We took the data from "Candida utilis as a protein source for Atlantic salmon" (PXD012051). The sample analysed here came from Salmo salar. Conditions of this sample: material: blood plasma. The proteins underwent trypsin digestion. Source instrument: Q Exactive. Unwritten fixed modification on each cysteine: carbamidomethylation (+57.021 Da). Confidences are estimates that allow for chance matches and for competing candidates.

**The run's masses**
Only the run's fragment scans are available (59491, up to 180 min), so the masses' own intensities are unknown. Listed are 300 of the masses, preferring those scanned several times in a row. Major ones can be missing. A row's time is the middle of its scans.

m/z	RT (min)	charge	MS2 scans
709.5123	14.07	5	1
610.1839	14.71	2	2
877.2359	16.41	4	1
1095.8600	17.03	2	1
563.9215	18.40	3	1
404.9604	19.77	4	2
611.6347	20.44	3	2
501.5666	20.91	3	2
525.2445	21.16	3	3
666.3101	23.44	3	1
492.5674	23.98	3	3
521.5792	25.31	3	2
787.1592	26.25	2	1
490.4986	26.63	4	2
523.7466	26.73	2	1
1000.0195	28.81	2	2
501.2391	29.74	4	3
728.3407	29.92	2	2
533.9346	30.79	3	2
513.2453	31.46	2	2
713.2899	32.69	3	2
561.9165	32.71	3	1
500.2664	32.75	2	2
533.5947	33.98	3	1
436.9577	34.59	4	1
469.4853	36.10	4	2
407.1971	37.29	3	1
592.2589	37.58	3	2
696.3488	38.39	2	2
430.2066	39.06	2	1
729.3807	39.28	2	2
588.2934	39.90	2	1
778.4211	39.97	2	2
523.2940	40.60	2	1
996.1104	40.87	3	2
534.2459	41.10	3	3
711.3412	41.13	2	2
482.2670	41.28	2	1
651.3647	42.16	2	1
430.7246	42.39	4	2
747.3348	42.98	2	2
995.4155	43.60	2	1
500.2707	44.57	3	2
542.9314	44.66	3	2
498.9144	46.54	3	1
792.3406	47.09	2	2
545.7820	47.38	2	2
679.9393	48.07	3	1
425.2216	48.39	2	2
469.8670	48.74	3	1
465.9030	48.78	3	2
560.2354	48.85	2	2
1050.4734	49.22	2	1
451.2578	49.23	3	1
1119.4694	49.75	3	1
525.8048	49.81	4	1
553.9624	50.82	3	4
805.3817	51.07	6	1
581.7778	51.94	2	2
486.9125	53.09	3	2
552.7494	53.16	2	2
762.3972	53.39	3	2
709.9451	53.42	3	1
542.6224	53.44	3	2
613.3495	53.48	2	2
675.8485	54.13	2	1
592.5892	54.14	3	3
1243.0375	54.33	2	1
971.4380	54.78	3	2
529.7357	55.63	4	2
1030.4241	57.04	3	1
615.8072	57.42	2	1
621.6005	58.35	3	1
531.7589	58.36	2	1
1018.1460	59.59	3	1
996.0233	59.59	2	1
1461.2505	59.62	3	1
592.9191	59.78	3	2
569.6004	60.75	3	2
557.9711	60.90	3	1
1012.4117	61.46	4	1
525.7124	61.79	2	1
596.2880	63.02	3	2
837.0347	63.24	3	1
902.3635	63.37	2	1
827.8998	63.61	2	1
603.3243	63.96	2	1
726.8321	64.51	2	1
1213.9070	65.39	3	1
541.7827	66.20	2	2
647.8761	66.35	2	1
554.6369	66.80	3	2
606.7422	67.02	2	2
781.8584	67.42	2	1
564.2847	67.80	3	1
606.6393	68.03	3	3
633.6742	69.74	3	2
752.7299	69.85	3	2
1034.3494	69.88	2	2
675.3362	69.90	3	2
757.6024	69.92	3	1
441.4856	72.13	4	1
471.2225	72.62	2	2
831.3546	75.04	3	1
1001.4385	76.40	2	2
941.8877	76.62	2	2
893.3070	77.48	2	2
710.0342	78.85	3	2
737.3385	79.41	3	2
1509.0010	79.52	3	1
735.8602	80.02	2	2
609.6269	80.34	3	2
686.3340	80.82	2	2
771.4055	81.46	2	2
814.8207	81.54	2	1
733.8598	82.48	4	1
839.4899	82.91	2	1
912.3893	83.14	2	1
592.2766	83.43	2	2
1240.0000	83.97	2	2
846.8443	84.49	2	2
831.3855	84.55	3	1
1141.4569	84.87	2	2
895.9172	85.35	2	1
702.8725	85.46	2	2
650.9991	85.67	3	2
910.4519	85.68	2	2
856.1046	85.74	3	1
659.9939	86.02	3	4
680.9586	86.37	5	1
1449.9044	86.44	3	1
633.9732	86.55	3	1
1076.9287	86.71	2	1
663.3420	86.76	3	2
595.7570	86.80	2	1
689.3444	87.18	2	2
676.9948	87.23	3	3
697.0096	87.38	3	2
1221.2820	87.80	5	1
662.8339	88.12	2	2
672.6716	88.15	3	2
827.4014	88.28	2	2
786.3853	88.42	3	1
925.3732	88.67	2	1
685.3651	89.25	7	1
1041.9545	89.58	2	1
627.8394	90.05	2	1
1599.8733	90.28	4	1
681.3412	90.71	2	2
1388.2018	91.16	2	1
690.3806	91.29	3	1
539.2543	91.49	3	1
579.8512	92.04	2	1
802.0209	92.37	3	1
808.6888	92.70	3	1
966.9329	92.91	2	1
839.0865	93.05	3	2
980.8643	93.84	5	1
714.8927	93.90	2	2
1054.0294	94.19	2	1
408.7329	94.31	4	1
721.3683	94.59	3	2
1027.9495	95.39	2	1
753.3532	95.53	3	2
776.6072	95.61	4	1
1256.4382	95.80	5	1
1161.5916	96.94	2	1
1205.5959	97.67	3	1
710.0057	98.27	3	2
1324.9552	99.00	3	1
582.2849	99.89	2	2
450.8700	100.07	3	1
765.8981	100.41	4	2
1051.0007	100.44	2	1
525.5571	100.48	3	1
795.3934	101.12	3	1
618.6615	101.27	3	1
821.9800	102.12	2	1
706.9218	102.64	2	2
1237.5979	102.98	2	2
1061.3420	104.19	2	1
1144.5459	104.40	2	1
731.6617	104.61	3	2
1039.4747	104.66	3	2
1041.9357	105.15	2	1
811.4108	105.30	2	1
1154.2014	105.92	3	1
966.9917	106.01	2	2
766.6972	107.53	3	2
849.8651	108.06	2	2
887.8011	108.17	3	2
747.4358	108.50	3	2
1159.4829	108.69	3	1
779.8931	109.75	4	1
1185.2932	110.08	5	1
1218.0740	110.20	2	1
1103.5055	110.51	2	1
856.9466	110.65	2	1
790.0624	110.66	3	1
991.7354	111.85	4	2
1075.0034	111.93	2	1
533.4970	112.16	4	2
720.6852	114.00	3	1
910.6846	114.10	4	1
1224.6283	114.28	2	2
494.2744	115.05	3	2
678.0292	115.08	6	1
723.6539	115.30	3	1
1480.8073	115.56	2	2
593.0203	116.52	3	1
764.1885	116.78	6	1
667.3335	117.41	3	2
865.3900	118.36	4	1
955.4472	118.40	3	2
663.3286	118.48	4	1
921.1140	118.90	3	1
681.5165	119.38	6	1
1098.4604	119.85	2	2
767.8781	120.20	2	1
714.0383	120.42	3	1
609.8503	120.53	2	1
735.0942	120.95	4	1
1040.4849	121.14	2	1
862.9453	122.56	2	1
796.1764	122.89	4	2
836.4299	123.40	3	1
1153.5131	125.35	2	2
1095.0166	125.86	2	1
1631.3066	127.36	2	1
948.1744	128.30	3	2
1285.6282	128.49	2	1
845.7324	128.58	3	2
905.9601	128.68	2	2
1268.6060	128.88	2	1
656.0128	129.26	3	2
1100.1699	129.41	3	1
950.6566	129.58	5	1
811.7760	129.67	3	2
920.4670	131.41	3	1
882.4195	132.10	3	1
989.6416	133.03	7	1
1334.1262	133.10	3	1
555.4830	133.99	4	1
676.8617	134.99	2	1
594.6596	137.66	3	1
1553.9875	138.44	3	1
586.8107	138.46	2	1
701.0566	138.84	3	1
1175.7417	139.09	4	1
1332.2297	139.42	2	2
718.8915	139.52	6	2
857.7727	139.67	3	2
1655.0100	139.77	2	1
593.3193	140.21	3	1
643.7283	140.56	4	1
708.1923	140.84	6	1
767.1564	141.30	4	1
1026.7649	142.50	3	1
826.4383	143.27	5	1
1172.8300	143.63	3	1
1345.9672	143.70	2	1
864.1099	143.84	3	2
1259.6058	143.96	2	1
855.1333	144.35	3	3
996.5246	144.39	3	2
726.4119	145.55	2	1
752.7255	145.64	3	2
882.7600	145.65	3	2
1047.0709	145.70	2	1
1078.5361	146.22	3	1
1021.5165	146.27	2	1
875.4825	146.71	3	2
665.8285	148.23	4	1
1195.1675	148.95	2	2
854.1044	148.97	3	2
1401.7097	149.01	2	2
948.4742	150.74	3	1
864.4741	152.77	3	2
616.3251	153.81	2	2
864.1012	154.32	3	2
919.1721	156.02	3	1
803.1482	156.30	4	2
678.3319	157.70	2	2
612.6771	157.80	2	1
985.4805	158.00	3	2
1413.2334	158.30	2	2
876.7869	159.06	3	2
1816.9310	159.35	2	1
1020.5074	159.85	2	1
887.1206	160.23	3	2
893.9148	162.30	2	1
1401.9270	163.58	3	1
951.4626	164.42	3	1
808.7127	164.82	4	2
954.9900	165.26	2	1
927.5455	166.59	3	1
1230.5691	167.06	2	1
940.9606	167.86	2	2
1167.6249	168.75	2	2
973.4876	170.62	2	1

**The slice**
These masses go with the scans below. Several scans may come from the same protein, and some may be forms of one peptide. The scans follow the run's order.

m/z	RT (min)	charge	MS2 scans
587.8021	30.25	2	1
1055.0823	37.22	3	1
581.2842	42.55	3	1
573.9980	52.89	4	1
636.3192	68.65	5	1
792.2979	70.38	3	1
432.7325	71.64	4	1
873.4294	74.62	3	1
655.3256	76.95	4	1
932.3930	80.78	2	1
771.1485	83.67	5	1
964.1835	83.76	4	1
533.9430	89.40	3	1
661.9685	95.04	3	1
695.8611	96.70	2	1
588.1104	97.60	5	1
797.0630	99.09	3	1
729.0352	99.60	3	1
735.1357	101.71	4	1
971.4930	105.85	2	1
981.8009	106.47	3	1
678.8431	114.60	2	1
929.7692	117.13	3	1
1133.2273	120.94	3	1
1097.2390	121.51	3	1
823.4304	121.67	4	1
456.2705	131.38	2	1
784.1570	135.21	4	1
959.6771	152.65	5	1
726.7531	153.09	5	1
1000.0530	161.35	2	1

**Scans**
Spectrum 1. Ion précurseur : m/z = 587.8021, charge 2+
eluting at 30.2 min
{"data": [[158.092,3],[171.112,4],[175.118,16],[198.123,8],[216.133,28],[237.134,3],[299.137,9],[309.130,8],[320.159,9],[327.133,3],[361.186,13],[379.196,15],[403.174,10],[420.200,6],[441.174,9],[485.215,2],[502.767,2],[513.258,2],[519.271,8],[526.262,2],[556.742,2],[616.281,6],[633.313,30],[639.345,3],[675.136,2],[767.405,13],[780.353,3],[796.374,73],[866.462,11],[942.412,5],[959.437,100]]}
Best match: NGHVQLSTYR (highly likely)
Labelled peaks: 158.092 = y(1)-NH3; 175.118 = y(1); 309.130 = b(3); 526.262 = y(4); 639.345 = y(5); 767.405 = y(6); 866.462 = y(7)

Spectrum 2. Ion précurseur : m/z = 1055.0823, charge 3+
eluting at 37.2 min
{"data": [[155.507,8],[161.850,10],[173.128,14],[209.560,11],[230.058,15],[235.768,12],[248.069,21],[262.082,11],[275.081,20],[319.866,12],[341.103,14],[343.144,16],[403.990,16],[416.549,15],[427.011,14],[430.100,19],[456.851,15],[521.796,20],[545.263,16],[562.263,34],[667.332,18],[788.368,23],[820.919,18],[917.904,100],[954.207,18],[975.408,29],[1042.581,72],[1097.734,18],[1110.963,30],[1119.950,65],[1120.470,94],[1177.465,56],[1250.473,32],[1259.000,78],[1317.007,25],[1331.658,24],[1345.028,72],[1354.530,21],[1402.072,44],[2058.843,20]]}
Best match: LSCNGDYDCEDGSDEDCEPVRKPCGTK (highly likely)
Labelled peaks: 173.128 = a(2); 230.058 = SC-H2O internal; 248.069 = SC internal; 275.081 = CN internal; 343.144 = b(3)-H2O; 521.796 = y(9)^2+; 562.263 = y(5); 788.368 = y(13)^2+; 917.904 = y(16)^2+; 975.408 = y(17)^2+; 1042.581 = y(9); 1110.963 = y(19)-H2O^2+; 1119.950 = y(19)^2+; 1177.465 = y(20)^2+; 1250.473 = y(21)-NH3^2+; 1259.000 = y(21)^2+; 1331.658 = y(11); 1345.028 = y(23)^2+; 1402.072 = y(24)^2+

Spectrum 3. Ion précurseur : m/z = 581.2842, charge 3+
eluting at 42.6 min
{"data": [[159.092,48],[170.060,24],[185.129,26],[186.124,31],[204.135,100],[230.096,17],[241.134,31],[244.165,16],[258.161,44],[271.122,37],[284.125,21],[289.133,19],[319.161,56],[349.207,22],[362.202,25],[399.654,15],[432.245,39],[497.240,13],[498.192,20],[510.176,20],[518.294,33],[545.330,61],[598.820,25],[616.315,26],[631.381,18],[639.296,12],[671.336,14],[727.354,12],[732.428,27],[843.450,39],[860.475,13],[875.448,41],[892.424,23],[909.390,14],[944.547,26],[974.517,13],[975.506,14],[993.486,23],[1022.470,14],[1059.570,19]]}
Best match: CKPCHN[+0.9840]GGTLALLDGK (almost certain)
Labelled peaks: 186.124 = y(2)-H2O; 204.135 = y(2); 271.122 = b(2)-H2O; 289.133 = b(2); 319.161 = y(3); 399.654 = b(6)^2+; 432.245 = y(4); 498.192 = b(9)-H2O^2+; 510.176 = PCHN[+0.9840] internal; 545.330 = y(5); 598.820 = y(12)^2+; 727.354 = y(14)^2+; 944.547 = y(10); 1059.570 = y(11)

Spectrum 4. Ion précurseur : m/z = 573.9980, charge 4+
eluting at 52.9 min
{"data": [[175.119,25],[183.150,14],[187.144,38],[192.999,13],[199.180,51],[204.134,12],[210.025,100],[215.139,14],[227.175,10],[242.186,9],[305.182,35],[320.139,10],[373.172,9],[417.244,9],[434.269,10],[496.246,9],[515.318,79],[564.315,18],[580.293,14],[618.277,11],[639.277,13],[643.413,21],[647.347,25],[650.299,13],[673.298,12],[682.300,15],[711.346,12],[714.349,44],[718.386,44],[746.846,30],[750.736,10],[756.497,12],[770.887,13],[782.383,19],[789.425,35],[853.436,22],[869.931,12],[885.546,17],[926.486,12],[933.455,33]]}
Best match: no peptide assigned

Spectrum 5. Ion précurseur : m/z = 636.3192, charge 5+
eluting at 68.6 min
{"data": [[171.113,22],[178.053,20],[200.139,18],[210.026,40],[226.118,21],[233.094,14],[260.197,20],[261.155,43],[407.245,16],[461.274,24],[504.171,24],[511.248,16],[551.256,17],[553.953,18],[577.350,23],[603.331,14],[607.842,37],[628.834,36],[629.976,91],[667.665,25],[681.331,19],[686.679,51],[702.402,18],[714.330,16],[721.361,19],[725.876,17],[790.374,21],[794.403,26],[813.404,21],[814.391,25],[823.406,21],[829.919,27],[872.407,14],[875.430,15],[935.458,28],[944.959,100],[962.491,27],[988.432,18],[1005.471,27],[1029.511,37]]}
Best match: VGISGNFDTNIGIGGDAHIRPGYCKDTVNK as its M+2 isotope (highly likely)
Labelled peaks: 171.113 = GI internal; 261.155 = y(2); 461.274 = y(4); 511.248 = b(6)-NH3; 629.976 = y(17)^3+; 667.665 = y(18)^3+; 686.679 = y(19)^3+; 725.876 = y(12)^2+; 790.374 = b(8); 794.403 = y(13)^2+; 829.919 = y(14)^2+; 935.458 = y(17)-H2O^2+; 988.432 = b(10)-NH3; 1005.471 = b(10); 1029.511 = y(19)^2+

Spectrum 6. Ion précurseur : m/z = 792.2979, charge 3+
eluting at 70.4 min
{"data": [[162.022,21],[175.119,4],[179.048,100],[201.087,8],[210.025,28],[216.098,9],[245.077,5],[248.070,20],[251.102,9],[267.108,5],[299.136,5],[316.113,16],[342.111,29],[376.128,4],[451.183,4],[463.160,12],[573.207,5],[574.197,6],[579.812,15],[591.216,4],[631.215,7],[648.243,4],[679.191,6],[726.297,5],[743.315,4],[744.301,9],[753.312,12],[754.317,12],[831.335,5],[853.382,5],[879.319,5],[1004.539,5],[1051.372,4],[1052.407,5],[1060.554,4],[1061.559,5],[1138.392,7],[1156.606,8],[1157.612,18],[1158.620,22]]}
Best match: SCNTQGLSGATCSGDTVAEDYC with a sodium ion in place of a proton (+21.982 Da); the site is not settled (about even)
Labelled peaks: 179.048 = y(1); 216.098 = NT internal; 248.070 = b(2); 342.111 = y(2); 376.128 = CNT internal; 463.160 = b(4); 573.207 = b(5)-H2O; 574.197 = b(5)-NH3; 591.216 = b(5); 631.215 = b(6)-NH3; 648.243 = b(6); 679.191 = y(5); 743.315 = b(7)-H2O; 744.301 = b(7)-NH3; 831.335 = b(8)-NH3; 879.319 = y(7); 1051.372 = y(9); 1138.392 = y(10)

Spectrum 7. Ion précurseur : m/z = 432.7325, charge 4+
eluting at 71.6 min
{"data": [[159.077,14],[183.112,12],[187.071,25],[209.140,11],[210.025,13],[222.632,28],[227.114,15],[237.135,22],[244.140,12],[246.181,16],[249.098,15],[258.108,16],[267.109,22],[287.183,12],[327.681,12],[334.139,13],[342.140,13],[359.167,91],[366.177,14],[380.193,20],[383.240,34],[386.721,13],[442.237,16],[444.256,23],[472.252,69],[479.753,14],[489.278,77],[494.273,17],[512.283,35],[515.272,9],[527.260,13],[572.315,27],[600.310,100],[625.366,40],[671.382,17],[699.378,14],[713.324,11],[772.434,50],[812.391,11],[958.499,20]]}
Best match: SRDLQVAGEFLEHVK (almost certain)
Labelled peaks: 159.077 = GE-CO internal; 187.071 = GE internal; 209.140 = HV-CO internal; 227.114 = b(2)-NH3; 237.135 = HV internal; 244.140 = b(2); 246.181 = y(2); 249.098 = EH-H2O internal; 258.108 = AGE internal; 267.109 = EH internal; 334.139 = GEF internal; 342.140 = b(3)-NH3; 359.167 = b(3); 366.177 = EHV internal; 380.193 = LEH internal; 383.240 = y(3); 386.721 = y(6)^2+; 442.237 = y(7)-H2O^2+; 444.256 = a(4); 472.252 = b(4); 479.753 = y(8)^2+; 494.273 = y(4)-H2O; 512.283 = y(4); 515.272 = y(9)^2+; 527.260 = FLEH internal; 572.315 = a(5); 600.310 = b(5); 625.366 = y(5); 671.382 = a(6); 699.378 = b(6); 772.434 = y(6); 958.499 = y(8)

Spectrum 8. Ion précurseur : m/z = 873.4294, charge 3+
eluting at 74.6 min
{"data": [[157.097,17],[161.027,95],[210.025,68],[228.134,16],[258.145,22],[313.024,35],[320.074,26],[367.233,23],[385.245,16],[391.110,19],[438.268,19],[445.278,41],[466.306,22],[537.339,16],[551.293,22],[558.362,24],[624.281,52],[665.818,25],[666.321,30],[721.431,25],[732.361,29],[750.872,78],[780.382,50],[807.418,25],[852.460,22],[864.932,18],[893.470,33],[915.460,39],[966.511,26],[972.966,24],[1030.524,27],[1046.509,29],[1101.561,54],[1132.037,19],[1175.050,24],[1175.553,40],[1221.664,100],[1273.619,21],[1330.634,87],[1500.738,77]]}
Best match: VGISGNFDTNIGIGGDAHIRPGYCK (almost certain)
Labelled peaks: 157.097 = b(2); 228.134 = NI internal; 258.145 = GIS internal; 624.281 = y(5); 665.818 = y(12)^2+; 666.321 = y(12)^2+ isotope; 750.872 = y(14)^2+; 780.382 = y(6); 807.418 = y(15)^2+; 893.470 = y(7); 1030.524 = y(8); 1101.561 = y(9); 1175.050 = y(22)^2+; 1175.553 = y(22)^2+ isotope; 1273.619 = y(11); 1330.634 = y(12); 1500.738 = y(14)

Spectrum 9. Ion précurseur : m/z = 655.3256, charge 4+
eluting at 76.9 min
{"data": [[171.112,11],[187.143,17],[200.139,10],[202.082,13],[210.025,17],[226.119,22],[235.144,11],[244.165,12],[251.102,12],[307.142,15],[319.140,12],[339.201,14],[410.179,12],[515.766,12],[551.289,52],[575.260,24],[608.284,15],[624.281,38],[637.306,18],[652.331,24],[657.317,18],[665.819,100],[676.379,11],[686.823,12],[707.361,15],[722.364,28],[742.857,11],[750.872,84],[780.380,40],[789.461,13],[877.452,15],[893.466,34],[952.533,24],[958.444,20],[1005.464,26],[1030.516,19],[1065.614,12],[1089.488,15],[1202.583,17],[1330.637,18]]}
The same neutral mass as scan 8, in a different charge state, but 2 min later. The peaks in common include that scan's y(5), y(6), y(7), y(8), y(12), y(12)^2+ and y(14)^2+.
Best match: VGISGNFDTNIGIGGDAHIRPGYCK (highly likely)
Labelled peaks: 171.112 = GI internal; 307.142 = y(2); 319.140 = GNF internal; 339.201 = b(4)-H2O; 515.766 = y(8)^2+; 551.289 = y(9)^2+; 624.281 = y(5); 637.306 = y(11)^2+; 657.317 = y(12)-NH3^2+; 665.819 = y(12)^2+; 722.364 = y(13)^2+; 750.872 = y(14)^2+; 780.380 = y(6); 893.466 = y(7); 1005.464 = b(10); 1030.516 = y(8); 1330.637 = y(12)

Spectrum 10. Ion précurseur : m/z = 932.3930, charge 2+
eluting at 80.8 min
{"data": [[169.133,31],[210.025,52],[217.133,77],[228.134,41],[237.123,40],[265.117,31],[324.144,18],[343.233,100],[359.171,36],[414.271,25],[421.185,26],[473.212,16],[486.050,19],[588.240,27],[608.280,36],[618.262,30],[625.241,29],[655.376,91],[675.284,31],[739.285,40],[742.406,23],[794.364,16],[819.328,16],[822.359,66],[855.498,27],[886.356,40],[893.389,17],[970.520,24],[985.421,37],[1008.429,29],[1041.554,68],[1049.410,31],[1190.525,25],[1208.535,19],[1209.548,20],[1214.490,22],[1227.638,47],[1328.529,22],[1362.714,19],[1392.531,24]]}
Best match: INPFNNDYFNGM[+15.9949]CNK (almost certain)
Labelled peaks: 228.134 = b(2); 421.185 = y(3); 625.241 = y(5); 675.284 = y(6)-CH4SO; 739.285 = y(6); 822.359 = y(7)-CH4SO; 886.356 = y(7); 985.421 = y(8)-CH4SO; 1049.410 = y(8); 1214.490 = y(10)-CH4SO; 1328.529 = y(11)-CH4SO; 1392.531 = y(11)

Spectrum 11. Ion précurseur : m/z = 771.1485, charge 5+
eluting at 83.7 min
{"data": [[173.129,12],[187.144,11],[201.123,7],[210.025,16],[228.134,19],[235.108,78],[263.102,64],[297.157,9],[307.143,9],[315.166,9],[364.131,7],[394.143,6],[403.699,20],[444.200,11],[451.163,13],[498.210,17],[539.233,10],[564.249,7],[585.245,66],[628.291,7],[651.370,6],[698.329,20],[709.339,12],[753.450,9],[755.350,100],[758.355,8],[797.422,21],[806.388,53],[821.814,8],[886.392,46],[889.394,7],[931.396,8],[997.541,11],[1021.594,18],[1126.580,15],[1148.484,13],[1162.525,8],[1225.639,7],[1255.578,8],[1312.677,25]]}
Best match: TVNKEDEDFQESNKMHSINGYMYGNLPGLTMCK as its M+1 isotope (less likely); TVNKEDEDFQESNKMHSIN[+0.9840]GYMYGNLPGLTMCK (less likely)
Labelled peaks for the leading candidate: 173.129 = a(2); 201.123 = b(2); 297.157 = b(3)-H2O; 307.143 = y(2); 315.166 = b(3); 403.699 = y(7)^2+; 539.233 = y(4); 709.339 = y(6); 806.388 = y(7); 889.394 = b(15)-H2O^2+; 931.396 = b(8)

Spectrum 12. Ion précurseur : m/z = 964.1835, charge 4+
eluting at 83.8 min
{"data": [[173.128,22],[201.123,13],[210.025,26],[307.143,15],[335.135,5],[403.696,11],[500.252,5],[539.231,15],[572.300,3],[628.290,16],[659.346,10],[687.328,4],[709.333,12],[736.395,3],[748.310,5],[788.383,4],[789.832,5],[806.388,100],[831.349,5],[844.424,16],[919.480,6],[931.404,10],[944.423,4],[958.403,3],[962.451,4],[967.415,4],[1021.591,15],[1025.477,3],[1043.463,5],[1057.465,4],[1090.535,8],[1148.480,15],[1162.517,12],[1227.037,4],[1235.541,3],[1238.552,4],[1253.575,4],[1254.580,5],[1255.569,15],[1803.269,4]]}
Best match: TVNKEDEDFQESN[+0.9840]KMHSINGYMYGNLPGLTMCK as its M+2 isotope (less likely); TVNKEDEDFQESNKMHSIN[+0.9840]GYMYGNLPGLTMCK as its M+2 isotope (less likely); TVNKEDEDFQ[+0.9840]ESNKMHSINGYMYGNLPGLTMCK as its M+2 isotope (less likely); TVNKEDEDFQESNKMHSINGYMYGN[+0.9840]LPGLTMCK as its M+2 isotope (less likely)
Labelled peaks for the leading candidate: 173.128 = a(2); 201.123 = b(2); 307.143 = y(2); 335.135 = NGY internal; 403.696 = y(7)^2+; 500.252 = PGLTM internal; 539.231 = y(4); 572.300 = b(5); 687.328 = b(6); 709.333 = y(6); 788.383 = y(7)-H2O; 806.388 = y(7); 919.480 = y(8); 931.404 = b(8); 958.403 = b(16)-H2O^2+; 967.415 = b(16)^2+; 1090.535 = y(10)

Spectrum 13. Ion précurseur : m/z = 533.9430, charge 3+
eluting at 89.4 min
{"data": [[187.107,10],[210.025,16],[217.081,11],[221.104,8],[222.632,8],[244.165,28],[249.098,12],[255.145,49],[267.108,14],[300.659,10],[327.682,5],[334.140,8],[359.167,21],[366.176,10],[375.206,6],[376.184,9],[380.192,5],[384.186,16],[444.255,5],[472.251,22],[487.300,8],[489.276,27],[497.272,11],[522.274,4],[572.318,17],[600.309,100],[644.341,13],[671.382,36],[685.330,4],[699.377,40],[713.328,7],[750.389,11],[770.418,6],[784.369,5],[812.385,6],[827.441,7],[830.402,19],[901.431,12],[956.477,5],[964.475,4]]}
Compared with scan 7, this peptide measures about 128.09 Da lighter. Recurring here: scan 7's b(3), b(4), b(5) and b(6). Moved by the same mass: scan 7's y(3) to 255.145 (y(2) here), y(4) to 384.186 (y(3) here), y(5) to 497.272 (y(4) here), y(6) to 644.341 (y(5) here), y(8) to 830.402 (y(7) here).
Best match: SRDLQVAGEFLEHV (almost certain)
Labelled peaks: 249.098 = EH-H2O internal; 255.145 = y(2); 267.108 = EH internal; 300.659 = b(5)^2+; 334.140 = GEF internal; 359.167 = b(3); 366.176 = y(3)-H2O; 380.192 = LEH internal; 384.186 = y(3); 444.255 = a(4); 472.251 = b(4); 497.272 = y(4); 572.318 = a(5); 600.309 = b(5); 644.341 = y(5); 671.382 = a(6); 699.377 = b(6); 770.418 = b(7); 812.385 = y(7)-H2O; 827.441 = b(8); 830.402 = y(7); 901.431 = y(8); 956.477 = b(9)

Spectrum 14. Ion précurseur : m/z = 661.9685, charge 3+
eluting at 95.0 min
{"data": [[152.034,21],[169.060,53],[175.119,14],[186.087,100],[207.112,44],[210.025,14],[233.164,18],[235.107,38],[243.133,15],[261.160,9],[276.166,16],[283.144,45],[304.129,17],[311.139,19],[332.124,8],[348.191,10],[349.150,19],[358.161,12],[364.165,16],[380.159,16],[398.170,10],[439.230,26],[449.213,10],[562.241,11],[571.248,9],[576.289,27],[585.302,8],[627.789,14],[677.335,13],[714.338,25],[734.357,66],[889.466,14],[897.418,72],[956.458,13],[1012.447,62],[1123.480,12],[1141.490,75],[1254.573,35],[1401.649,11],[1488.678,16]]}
Best match: GQYFSFLEDYGTHYTR (almost certain)
Labelled peaks: 169.060 = b(2)-NH3; 175.119 = y(1); 186.087 = b(2); 207.112 = FS-CO internal; 233.164 = FL-CO internal; 235.107 = FS internal; 243.133 = LE internal; 261.160 = FL internal; 276.166 = y(2); 283.144 = YF-CO internal; 311.139 = YF internal; 332.124 = b(3)-NH3; 348.191 = SFL internal; 349.150 = b(3); 358.161 = LED internal; 380.159 = YFS-H2O internal; 398.170 = YFS internal; 439.230 = y(3); 449.213 = y(7)^2+; 562.241 = y(9)-H2O^2+; 571.248 = y(9)^2+; 576.289 = y(4); 627.789 = y(10)^2+; 677.335 = y(5); 734.357 = y(6); 897.418 = y(7); 1012.447 = y(8); 1123.480 = y(9)-H2O; 1141.490 = y(9); 1254.573 = y(10); 1401.649 = y(11); 1488.678 = y(12)

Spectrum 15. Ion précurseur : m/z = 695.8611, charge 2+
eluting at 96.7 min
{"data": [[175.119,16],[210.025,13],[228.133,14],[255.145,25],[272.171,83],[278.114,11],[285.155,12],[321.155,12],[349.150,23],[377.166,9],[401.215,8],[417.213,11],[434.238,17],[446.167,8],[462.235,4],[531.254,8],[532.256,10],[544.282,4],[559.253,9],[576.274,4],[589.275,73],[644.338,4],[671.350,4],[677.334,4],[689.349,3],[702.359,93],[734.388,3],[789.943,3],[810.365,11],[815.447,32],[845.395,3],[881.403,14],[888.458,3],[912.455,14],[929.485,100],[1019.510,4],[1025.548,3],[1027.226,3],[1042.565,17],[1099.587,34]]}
Best match: AGYGINILGMEPR (almost certain)
Labelled peaks: 175.119 = y(1); 228.133 = IN internal; 255.145 = y(2)-NH3; 272.171 = y(2); 278.114 = GYG internal; 285.155 = GIN internal; 321.155 = a(4); 349.150 = b(4); 401.215 = y(3); 434.238 = a(5); 462.235 = b(5); 532.256 = y(4); 559.253 = b(6)-NH3; 576.274 = b(6); 589.275 = y(5); 671.350 = b(7)-H2O; 689.349 = b(7); 702.359 = y(6); 815.447 = y(7); 912.455 = y(8)-NH3; 929.485 = y(8); 1025.548 = y(9)-NH3; 1042.565 = y(9); 1099.587 = y(10)

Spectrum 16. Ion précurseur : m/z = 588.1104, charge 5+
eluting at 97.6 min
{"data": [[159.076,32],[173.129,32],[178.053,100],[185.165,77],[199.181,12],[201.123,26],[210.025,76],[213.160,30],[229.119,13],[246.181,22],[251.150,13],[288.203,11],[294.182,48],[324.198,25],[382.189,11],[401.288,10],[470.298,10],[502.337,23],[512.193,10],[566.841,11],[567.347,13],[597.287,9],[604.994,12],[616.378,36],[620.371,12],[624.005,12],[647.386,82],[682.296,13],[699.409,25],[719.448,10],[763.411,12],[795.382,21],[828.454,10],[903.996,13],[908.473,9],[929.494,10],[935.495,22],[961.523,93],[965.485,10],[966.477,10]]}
Best match: SADMQHLGILGPM[+15.9949]IHADIGDKVNIVFK as its M+1 isotope (more likely than not); SADM[+15.9949]QHLGILGPMIHADIGDKVNIVFK as its M+1 isotope (less likely); SADMQHLGILGPMIH[+15.9949]ADIGDKVNIVFK as its M+1 isotope (less likely)
Labelled peaks for the leading candidate: 159.076 = b(2); 294.182 = y(2); 566.841 = y(10)^2+; 567.347 = y(10)^2+ isotope; 604.994 = y(16)^3+; 620.371 = y(5); 624.005 = y(17)^3+; 719.448 = y(6); 935.495 = y(17)^2+

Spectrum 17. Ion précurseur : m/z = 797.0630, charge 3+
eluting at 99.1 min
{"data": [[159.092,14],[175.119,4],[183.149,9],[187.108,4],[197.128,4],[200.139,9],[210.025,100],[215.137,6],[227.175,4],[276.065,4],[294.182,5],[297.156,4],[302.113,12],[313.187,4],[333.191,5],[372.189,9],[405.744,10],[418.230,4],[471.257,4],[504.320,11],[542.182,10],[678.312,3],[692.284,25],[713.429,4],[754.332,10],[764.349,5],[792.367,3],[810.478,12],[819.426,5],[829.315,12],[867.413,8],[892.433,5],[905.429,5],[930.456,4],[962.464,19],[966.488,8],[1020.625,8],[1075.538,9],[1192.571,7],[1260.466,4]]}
Best match: M[+15.9949]HGINGQLYGNLLGLNMEVGDK (highly likely)
Labelled peaks: 418.230 = y(4); 678.312 = y(6); 754.332 = b(7); 792.367 = y(7); 867.413 = b(8); 905.429 = y(8); 962.464 = y(9); 1075.538 = y(10)

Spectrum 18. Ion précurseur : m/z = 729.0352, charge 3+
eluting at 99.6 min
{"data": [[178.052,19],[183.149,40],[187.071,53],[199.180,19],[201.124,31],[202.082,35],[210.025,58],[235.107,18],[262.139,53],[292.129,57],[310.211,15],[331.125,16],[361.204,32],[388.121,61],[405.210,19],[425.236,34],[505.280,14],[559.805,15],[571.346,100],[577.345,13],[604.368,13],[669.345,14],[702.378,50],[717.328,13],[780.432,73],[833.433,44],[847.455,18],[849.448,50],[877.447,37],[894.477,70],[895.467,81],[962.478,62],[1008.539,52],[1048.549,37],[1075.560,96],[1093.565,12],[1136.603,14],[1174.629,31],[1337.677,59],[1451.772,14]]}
Best match: SGGEYQLIYVLN[+0.9840]QDTIKDK (highly likely)
Labelled peaks: 202.082 = b(3); 262.139 = y(2); 331.125 = b(4); 405.210 = YQL internal; 604.368 = y(5); 669.345 = y(11)^2+; 717.328 = b(7)-H2O; 847.455 = y(7); 962.478 = y(8); 1075.560 = y(9); 1174.629 = y(10); 1337.677 = y(11)

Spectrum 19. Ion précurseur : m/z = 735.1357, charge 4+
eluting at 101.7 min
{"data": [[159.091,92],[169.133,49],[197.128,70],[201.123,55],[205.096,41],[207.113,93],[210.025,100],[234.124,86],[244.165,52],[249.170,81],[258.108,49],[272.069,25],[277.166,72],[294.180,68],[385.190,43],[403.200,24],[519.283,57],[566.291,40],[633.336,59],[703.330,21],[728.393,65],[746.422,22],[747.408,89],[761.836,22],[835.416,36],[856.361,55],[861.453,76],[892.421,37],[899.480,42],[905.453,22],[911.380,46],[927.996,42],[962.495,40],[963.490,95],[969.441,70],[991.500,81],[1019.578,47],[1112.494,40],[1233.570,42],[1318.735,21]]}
Best match: SADM[+15.9949]QHLGILGPMIHADIGDKVNIVFK as its M+2 isotope (highly likely)
Labelled peaks: 197.128 = y(3)^2+; 294.180 = y(2); 728.393 = y(13)^2+; 856.361 = b(8); 969.441 = b(9); 1019.578 = y(9); 1318.735 = y(12)

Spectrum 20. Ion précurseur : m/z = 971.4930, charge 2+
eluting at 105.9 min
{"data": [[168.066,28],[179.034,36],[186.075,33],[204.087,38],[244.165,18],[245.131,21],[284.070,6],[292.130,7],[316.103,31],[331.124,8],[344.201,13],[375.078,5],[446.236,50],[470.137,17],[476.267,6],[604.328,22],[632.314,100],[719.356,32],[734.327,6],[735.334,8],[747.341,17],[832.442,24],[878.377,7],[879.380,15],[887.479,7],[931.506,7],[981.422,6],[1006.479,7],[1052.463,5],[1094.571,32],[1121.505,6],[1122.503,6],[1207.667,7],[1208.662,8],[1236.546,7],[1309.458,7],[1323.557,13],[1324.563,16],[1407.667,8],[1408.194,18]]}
Against scan 18, the neutral mass is about 243.11 Da lighter. Recurring here: that scan's b(4). Shifted by that mass: that scan's y(8) to 719.356 (y(6) here), y(9) to 832.442 (y(7) here), y(10) to 931.506 (y(8) here), y(11) to 1094.571 (y(9) here).
Best match: SGGEYQLIYVLN[+0.9840]QDTIK (almost certain)
Labelled peaks: 331.124 = b(4); 476.267 = y(4); 604.328 = y(5); 719.356 = y(6); 735.334 = b(7); 832.442 = y(7); 931.506 = y(8); 1094.571 = y(9); 1207.667 = y(10); 1208.662 = y(10) isotope

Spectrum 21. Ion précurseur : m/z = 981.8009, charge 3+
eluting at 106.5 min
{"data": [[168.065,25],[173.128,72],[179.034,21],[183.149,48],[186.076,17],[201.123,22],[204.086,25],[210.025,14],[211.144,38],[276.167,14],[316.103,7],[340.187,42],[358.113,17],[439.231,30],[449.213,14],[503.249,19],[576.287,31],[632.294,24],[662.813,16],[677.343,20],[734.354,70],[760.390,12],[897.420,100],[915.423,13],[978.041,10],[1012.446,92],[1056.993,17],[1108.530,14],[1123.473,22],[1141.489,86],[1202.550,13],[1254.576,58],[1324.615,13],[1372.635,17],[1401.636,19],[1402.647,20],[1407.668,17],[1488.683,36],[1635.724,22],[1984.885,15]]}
Compared with scan 14, this peptide measures about 959.50 Da heavier. The peaks in common include scan 14's y(6), y(7), y(7)^2+, y(8), y(9), y(10), y(11) and y(12).
Best match: SLPLEYEKGQYFSFLEDYGTHYTR (almost certain)
Labelled peaks: 173.128 = a(2); 183.149 = LP-CO internal; 201.123 = b(2); 211.144 = LP internal; 276.167 = y(2); 340.187 = PLE internal; 439.231 = y(3); 449.213 = y(7)^2+; 503.249 = PLEY internal; 576.287 = y(4); 632.294 = PLEYE internal; 677.343 = y(5); 734.354 = y(6); 760.390 = PLEYEK internal; 897.420 = y(7); 1012.446 = y(8); 1123.473 = y(9)-H2O; 1141.489 = y(9); 1202.550 = y(19)^2+; 1254.576 = y(10); 1401.636 = y(11); 1402.647 = y(11) isotope; 1488.683 = y(12); 1635.724 = y(13)

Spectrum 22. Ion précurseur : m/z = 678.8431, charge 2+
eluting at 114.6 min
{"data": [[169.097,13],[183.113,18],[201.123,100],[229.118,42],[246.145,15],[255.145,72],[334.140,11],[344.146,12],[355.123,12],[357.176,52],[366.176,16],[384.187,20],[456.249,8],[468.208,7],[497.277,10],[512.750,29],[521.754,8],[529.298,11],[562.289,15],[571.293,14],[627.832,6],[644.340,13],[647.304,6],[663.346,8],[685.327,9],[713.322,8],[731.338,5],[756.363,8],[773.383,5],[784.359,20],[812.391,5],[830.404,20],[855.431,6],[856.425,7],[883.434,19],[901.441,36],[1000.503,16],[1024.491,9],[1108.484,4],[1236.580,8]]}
Against scan 13, this peptide measures about 243.14 Da lighter. Recurring here: that scan's y(2), y(3), y(4), y(5), y(7) and y(8). Moved by the same mass: that scan's b(4) to 229.118 (b(2) here), b(5) to 357.176 (b(3) here), b(6) to 456.249 (b(4) here).
Best match: DLQVAGEFLEHV (almost certain)
Labelled peaks: 201.123 = a(2); 229.118 = b(2); 255.145 = y(2); 334.140 = GEF internal; 357.176 = b(3); 366.176 = y(3)-H2O; 384.187 = y(3); 456.249 = b(4); 497.277 = y(4); 644.340 = y(5); 773.383 = y(6); 812.391 = y(7)-H2O; 830.404 = y(7); 883.434 = y(8)-H2O; 901.441 = y(8); 1000.503 = y(9)

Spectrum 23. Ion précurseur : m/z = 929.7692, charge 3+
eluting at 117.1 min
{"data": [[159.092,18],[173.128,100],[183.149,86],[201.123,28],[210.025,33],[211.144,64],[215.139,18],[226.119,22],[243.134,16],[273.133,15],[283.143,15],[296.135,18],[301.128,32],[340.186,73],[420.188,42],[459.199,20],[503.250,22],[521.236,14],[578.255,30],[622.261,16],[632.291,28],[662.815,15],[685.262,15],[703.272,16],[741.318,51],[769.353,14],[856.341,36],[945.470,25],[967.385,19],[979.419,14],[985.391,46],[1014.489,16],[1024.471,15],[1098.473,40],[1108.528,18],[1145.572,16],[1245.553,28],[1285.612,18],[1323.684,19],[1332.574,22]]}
Relative to scan 21, this peptide measures about 156.10 Da lighter. Shared peaks include scan 21's b(2). Moved by the same mass: that scan's y(4) to 420.188 (y(3) here), y(5) to 521.236 (y(4) here), y(6) to 578.255 (y(5) here), y(7) to 741.318 (y(6) here), y(8) to 856.341 (y(7) here).
Best match: SLPLEYEKGQYFSFLEDYGTHYT (almost certain)
Labelled peaks: 173.128 = a(2); 183.149 = LP-CO internal; 201.123 = b(2); 211.144 = LP internal; 215.139 = LE-CO internal; 243.134 = LE internal; 273.133 = HY-CO internal; 296.135 = GTH internal; 301.128 = HY internal; 340.186 = PLE internal; 420.188 = y(3); 459.199 = YGTH internal; 503.250 = PLEY internal; 521.236 = y(4); 578.255 = y(5); 632.291 = PLEYE internal; 741.318 = y(6); 856.341 = y(7); 967.385 = y(8)-H2O; 985.391 = y(8); 1098.473 = y(9); 1332.574 = y(11)

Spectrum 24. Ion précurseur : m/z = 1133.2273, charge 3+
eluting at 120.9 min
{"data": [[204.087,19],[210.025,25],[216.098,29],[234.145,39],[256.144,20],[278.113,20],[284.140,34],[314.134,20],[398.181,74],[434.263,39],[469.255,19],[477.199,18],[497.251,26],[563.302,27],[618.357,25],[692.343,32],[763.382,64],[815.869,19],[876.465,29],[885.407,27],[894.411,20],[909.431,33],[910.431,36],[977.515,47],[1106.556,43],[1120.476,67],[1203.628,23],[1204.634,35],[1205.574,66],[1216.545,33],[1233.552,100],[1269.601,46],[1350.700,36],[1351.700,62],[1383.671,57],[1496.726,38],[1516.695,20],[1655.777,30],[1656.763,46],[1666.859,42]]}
Best match: NTNNNEYNRLPWNVGLLNYETIAEETVSK as its M+2 isotope (almost certain)
Labelled peaks: 216.098 = b(2); 234.145 = y(2); 256.144 = PW-CO internal; 278.113 = YN internal; 284.140 = PW internal; 398.181 = PWN internal; 434.263 = y(4); 497.251 = PWNV internal; 563.302 = y(5); 692.343 = y(6); 763.382 = y(7); 815.869 = b(13)^2+; 876.465 = y(8); 885.407 = b(15)-NH3^2+; 977.515 = y(9); 1106.556 = y(10); 1120.476 = b(9); 1216.545 = b(10)-NH3; 1233.552 = b(10); 1383.671 = y(12); 1516.695 = b(12); 1666.859 = y(15)

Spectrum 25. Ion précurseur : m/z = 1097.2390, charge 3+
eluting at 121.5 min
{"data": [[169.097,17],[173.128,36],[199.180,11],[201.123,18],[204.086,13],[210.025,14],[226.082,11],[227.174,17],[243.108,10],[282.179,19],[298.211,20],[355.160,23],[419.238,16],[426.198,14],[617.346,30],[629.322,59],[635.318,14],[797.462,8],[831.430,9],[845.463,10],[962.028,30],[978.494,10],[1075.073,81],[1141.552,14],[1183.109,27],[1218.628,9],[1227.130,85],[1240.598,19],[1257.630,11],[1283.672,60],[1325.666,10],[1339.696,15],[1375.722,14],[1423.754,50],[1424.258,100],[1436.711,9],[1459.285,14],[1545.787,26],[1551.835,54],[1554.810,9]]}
Best match: TVGDAPALLSSEPEPIQTLIPLSMPDANTRR (highly likely)
Labelled peaks: 169.097 = AP internal; 173.128 = a(2); 199.180 = LL-CO internal; 201.123 = b(2); 227.174 = LL internal; 282.179 = PAL internal; 298.211 = ALL internal; 355.160 = b(4)-H2O; 426.198 = b(5)-H2O; 617.346 = y(5); 629.322 = y(11)^2+; 962.028 = y(17)^2+; 1075.073 = y(19)^2+; 1183.109 = y(21)^2+; 1240.598 = y(11)-NH3; 1257.630 = y(11); 1339.696 = y(24)^2+; 1423.754 = y(26)^2+; 1424.258 = y(26)^2+ isotope; 1459.285 = y(27)^2+

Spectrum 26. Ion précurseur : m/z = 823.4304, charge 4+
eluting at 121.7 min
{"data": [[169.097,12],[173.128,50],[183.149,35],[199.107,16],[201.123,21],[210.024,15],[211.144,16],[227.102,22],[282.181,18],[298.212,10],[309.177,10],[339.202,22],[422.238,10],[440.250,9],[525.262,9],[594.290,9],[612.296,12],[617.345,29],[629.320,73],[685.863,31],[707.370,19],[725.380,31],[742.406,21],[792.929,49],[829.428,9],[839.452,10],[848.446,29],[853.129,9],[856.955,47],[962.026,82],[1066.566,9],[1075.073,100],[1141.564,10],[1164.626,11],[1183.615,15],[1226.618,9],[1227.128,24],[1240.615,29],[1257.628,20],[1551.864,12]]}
Best match: TVGDAPALLSSEPEPIQTLIPLSMPDANTRR as its M+1 isotope (highly likely)
Labelled peaks: 169.097 = AP internal; 173.128 = a(2); 183.149 = PI-CO internal; 199.107 = EP-CO internal; 201.123 = b(2); 211.144 = PI internal; 227.102 = EP internal; 282.181 = PAL internal; 298.212 = ALL internal; 309.177 = y(5)^2+; 339.202 = PIQ internal; 440.250 = PIQT internal; 594.290 = b(7)-H2O; 612.296 = b(7); 617.345 = y(5); 629.320 = y(11)^2+; 685.863 = y(12)^2+; 707.370 = b(8)-H2O; 725.380 = b(8); 742.406 = y(13)^2+; 792.929 = y(14)^2+; 829.428 = y(7); 848.446 = y(15)-NH3^2+; 856.955 = y(15)^2+; 962.026 = y(17)^2+; 1066.566 = y(19)-NH3^2+; 1075.073 = y(19)^2+; 1141.564 = b(12); 1226.618 = y(22)^2+; 1227.128 = y(22)^2+ isotope; 1240.615 = y(11)-NH3; 1257.628 = y(11)

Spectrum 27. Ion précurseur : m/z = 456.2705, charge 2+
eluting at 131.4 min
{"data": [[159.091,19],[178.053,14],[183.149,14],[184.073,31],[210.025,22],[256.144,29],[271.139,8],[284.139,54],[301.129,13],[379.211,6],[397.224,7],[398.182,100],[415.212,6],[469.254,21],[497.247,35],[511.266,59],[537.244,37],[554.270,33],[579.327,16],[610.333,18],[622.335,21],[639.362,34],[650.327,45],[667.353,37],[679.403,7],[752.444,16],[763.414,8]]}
Best match: LPWNVGLL (highly likely)
Labelled peaks: 159.091 = immonium W; 183.149 = a(2); 271.139 = NVG internal; 379.211 = b(3)-H2O; 397.224 = b(3); 398.182 = PWN internal; 497.247 = PWNV internal; 511.266 = b(4); 554.270 = PWNVG internal; 610.333 = b(5); 639.362 = a(6); 650.327 = b(6)-NH3; 667.353 = b(6); 763.414 = b(7)-NH3

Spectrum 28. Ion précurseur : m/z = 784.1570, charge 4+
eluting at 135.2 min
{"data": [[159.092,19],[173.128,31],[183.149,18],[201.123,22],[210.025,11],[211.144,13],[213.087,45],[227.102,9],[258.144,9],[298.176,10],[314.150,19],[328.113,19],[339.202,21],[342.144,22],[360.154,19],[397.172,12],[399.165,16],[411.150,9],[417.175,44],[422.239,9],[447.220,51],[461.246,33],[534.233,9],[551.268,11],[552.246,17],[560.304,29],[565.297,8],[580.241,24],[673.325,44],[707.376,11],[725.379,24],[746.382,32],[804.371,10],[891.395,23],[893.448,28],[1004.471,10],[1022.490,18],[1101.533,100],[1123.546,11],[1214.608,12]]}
Compared with scan 25, this peptide measures about 156.10 Da lighter. Shared peaks include that scan's b(2). Moved by the same mass, divided by the ion's charge: that scan's y(5) to 461.246 (y(4) here), y(11) to 1101.533 (y(10) here), y(11)^2+ to 551.268 (y(10)^2+ here).
Best match: TVGDAPALLSSEPEPIQTLIPLSMPDANTR (highly likely)
Labelled peaks: 173.128 = a(2); 201.123 = b(2); 258.144 = b(3); 298.176 = PLS internal; 339.202 = PIQ internal; 461.246 = y(4); 551.268 = y(10)^2+; 565.297 = PEPIQ internal; 673.325 = y(6); 707.376 = b(8)-H2O; 725.379 = b(8); 804.371 = y(7); 891.395 = y(8); 1004.471 = y(9); 1101.533 = y(10); 1123.546 = b(12)-H2O; 1214.608 = y(11)

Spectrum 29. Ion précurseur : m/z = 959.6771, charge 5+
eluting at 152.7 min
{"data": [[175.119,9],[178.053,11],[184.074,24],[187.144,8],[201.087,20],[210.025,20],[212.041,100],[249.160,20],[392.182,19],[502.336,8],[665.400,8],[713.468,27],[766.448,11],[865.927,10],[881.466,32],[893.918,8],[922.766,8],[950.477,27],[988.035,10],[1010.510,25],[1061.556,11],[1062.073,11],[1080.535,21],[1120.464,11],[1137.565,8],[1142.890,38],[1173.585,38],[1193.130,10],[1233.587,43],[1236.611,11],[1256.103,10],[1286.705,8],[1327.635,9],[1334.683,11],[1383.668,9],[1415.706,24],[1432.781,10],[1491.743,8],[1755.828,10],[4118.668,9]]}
Best match: NTNNNEYNRLPWNVGLLNYETIAEETVSKEIYEDTYTLLR as its M+2 isotope (highly likely)
Labelled peaks: 175.119 = y(1); 502.336 = y(4); 665.400 = y(5); 766.448 = y(6); 881.466 = y(7); 893.918 = b(15)^2+; 950.477 = b(16)^2+; 1010.510 = y(8); 1080.535 = y(18)^2+; 1120.464 = b(9); 1173.585 = y(9); 1415.706 = y(11)

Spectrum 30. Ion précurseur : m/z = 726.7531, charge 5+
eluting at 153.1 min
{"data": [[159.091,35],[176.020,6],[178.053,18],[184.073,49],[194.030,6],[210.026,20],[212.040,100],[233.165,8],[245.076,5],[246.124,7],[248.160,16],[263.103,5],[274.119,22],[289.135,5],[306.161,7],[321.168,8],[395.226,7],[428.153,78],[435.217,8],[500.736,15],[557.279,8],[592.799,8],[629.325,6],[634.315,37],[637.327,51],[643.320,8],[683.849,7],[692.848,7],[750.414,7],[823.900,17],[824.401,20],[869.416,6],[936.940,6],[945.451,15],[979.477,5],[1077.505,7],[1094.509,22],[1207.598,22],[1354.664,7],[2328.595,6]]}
Best match: NVNKEFHMLATVFDENLSWFLDDNINQFTK (almost certain)
Labelled peaks: 159.091 = immonium W; 245.076 = DE internal; 246.124 = SW-CO internal; 248.160 = y(2); 263.103 = FD internal; 274.119 = SW internal; 395.226 = y(3); 435.217 = b(7)^2+; 500.736 = b(8)^2+; 557.279 = b(9)^2+; 592.799 = b(10)^2+; 634.315 = b(11)-H2O^2+; 637.327 = y(5); 643.320 = b(11)^2+; 683.849 = b(12)-H2O^2+; 692.848 = b(12)^2+; 750.414 = y(6); 823.900 = b(14)^2+; 824.401 = b(14)^2+ isotope; 869.416 = b(7); 936.940 = b(16)-NH3^2+; 945.451 = b(16)^2+; 979.477 = y(8); 1094.509 = y(9); 1207.598 = y(10); 1354.664 = y(11)

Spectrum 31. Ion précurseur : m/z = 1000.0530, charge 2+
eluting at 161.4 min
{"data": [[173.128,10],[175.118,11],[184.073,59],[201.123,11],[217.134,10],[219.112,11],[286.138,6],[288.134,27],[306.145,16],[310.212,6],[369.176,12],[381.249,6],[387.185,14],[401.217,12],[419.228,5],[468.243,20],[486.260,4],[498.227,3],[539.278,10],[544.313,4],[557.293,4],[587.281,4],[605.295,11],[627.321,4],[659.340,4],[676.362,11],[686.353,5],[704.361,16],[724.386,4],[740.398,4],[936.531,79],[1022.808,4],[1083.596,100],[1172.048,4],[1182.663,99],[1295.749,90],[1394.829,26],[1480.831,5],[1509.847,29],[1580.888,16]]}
Best match: AFSLADVIVFPVIAYAFR (almost certain)
Labelled peaks: 173.128 = SL-CO internal; 175.118 = y(1); 201.123 = SL internal; 219.112 = b(2); 286.138 = ADV internal; 288.134 = b(3)-H2O; 306.145 = b(3); 310.212 = PVI internal; 381.249 = PVIA internal; 387.185 = SLAD internal; 401.217 = b(4)-H2O; 419.228 = b(4); 544.313 = PVIAY internal; 587.281 = b(6)-H2O; 605.295 = b(6); 627.321 = y(5); 676.362 = a(7); 686.353 = b(7)-H2O; 704.361 = b(7); 936.531 = y(8); 1083.596 = y(9); 1182.663 = y(10); 1295.749 = y(11); 1394.829 = y(12); 1509.847 = y(13); 1580.888 = y(14)

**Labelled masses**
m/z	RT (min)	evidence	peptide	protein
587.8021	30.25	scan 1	NGHVQLSTYR	Complement component C9 (A0A1S3LT49)
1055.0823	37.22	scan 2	LSCNGDYDCEDGSDEDCEPVRKPCGTK	Complement component C9 (A0A1S3LT49)
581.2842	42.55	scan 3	CKPCHN[+0.9840]GGTLALLDGK	Complement component C9 (A0A1S3LT49)
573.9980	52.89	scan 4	unassigned	-
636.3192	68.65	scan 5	VGISGNFDTNIGIGGDAHIRPGYCKDTVNK as its M+2 isotope	Complement component C9 (A0A1S3LT49)
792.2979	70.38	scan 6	SCNTQGLSGATCSGDTVAEDYC and a sodium ion in place of a proton (+21.982 Da), position not fixed by the fragments (only a guess)	Complement component C9 (A0A1S3LT49), if the peptide is right
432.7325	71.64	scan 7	SRDLQVAGEFLEHVK	Complement component C9 (A0A1S3LT49)
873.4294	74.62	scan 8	VGISGNFDTNIGIGGDAHIRPGYCK	Complement component C9 (A0A1S3LT49)
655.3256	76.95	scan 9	VGISGNFDTNIGIGGDAHIRPGYCK	Complement component C9 (A0A1S3LT49)
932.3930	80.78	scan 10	INPFNNDYFNGM[+15.9949]CNK	Complement component C9 (A0A1S3LT49)
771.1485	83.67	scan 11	TVNKEDEDFQESNKMHSINGYMYGNLPGLTMCK as its M+1 isotope (only a guess)	ferroxidase (A0A1S3KL83), if the peptide is right
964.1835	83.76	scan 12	TVNKEDEDFQESN[+0.9840]KMHSINGYMYGNLPGLTMCK as its M+2 isotope (uncertain)	ferroxidase (A0A1S3KL83)
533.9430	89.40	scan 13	SRDLQVAGEFLEHV	Complement component C9 (A0A1S3LT49)
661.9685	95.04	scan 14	GQYFSFLEDYGTHYTR	Complement component C9 (A0A1S3LT49)
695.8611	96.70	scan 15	AGYGINILGMEPR	Complement component C9 (A0A1S3LT49)
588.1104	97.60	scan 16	SADMQHLGILGPM[+15.9949]IHADIGDKVNIVFK as its M+1 isotope (uncertain)	ferroxidase (A0A1S3KL83), if the peptide is right
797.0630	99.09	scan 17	M[+15.9949]HGINGQLYGNLLGLNMEVGDK	ferroxidase (A0A1S3KL83)
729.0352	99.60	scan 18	SGGEYQLIYVLN[+0.9840]QDTIKDK	Complement component C9 (A0A1S3LT49)
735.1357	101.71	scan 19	SADM[+15.9949]QHLGILGPMIHADIGDKVNIVFK as its M+2 isotope	ferroxidase (A0A1S3KL83)
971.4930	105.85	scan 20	SGGEYQLIYVLN[+0.9840]QDTIK	Complement component C9 (A0A1S3LT49)
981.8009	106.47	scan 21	SLPLEYEKGQYFSFLEDYGTHYTR	Complement component C9 (A0A1S3LT49)
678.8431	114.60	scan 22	DLQVAGEFLEHV	Complement component C9 (A0A1S3LT49)
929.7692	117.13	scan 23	SLPLEYEKGQYFSFLEDYGTHYT	Complement component C9 (A0A1S3LT49)
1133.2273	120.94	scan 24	NTNNNEYNRLPWNVGLLNYETIAEETVSK as its M+2 isotope	Complement component C9 (A0A1S3LT49)
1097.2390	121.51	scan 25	TVGDAPALLSSEPEPIQTLIPLSMPDANTRR	Complement component C9 (A0A1S3LT49)
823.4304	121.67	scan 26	TVGDAPALLSSEPEPIQTLIPLSMPDANTRR as its M+1 isotope	Complement component C9 (A0A1S3LT49)
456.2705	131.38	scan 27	LPWNVGLL	Complement component C9 (A0A1S3LT49)
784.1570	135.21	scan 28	TVGDAPALLSSEPEPIQTLIPLSMPDANTR	Complement component C9 (A0A1S3LT49)
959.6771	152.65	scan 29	NTNNNEYNRLPWNVGLLNYETIAEETVSKEIYEDTYTLLR as its M+2 isotope	Complement component C9 (A0A1S3LT49)
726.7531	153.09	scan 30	NVNKEFHMLATVFDENLSWFLDDNINQFTK	ferroxidase (A0A1S3KL83)
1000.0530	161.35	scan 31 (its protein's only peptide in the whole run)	AFSLADVIVFPVIAYAFR	GSTA (rests on one peptide)

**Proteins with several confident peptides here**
- Scans 1, 2, 3, 5, 7, 8, 9, 10, 13, 14, 15, 18, 20, 21, 22, 23, 24, 25, 26, 27, 28 and 29: 20 peptides of Complement component C9 (c9, A0A1S3LT49). These scans cover residues 124-150, 161-188, 191-230, 296-305, 308-346, 350-368, 381-410, 460-490 and 509-524 of its 602 residues. Scan 6 may belong here too.
- Scans 12, 17, 19 and 30: 4 peptides of ferroxidase (cp, A0A1S3KL83). These scans cover residues 627-656, 660-692, 853-879 and 1013-1034 of its 1122 residues. Scans 11 and 16 may belong here too.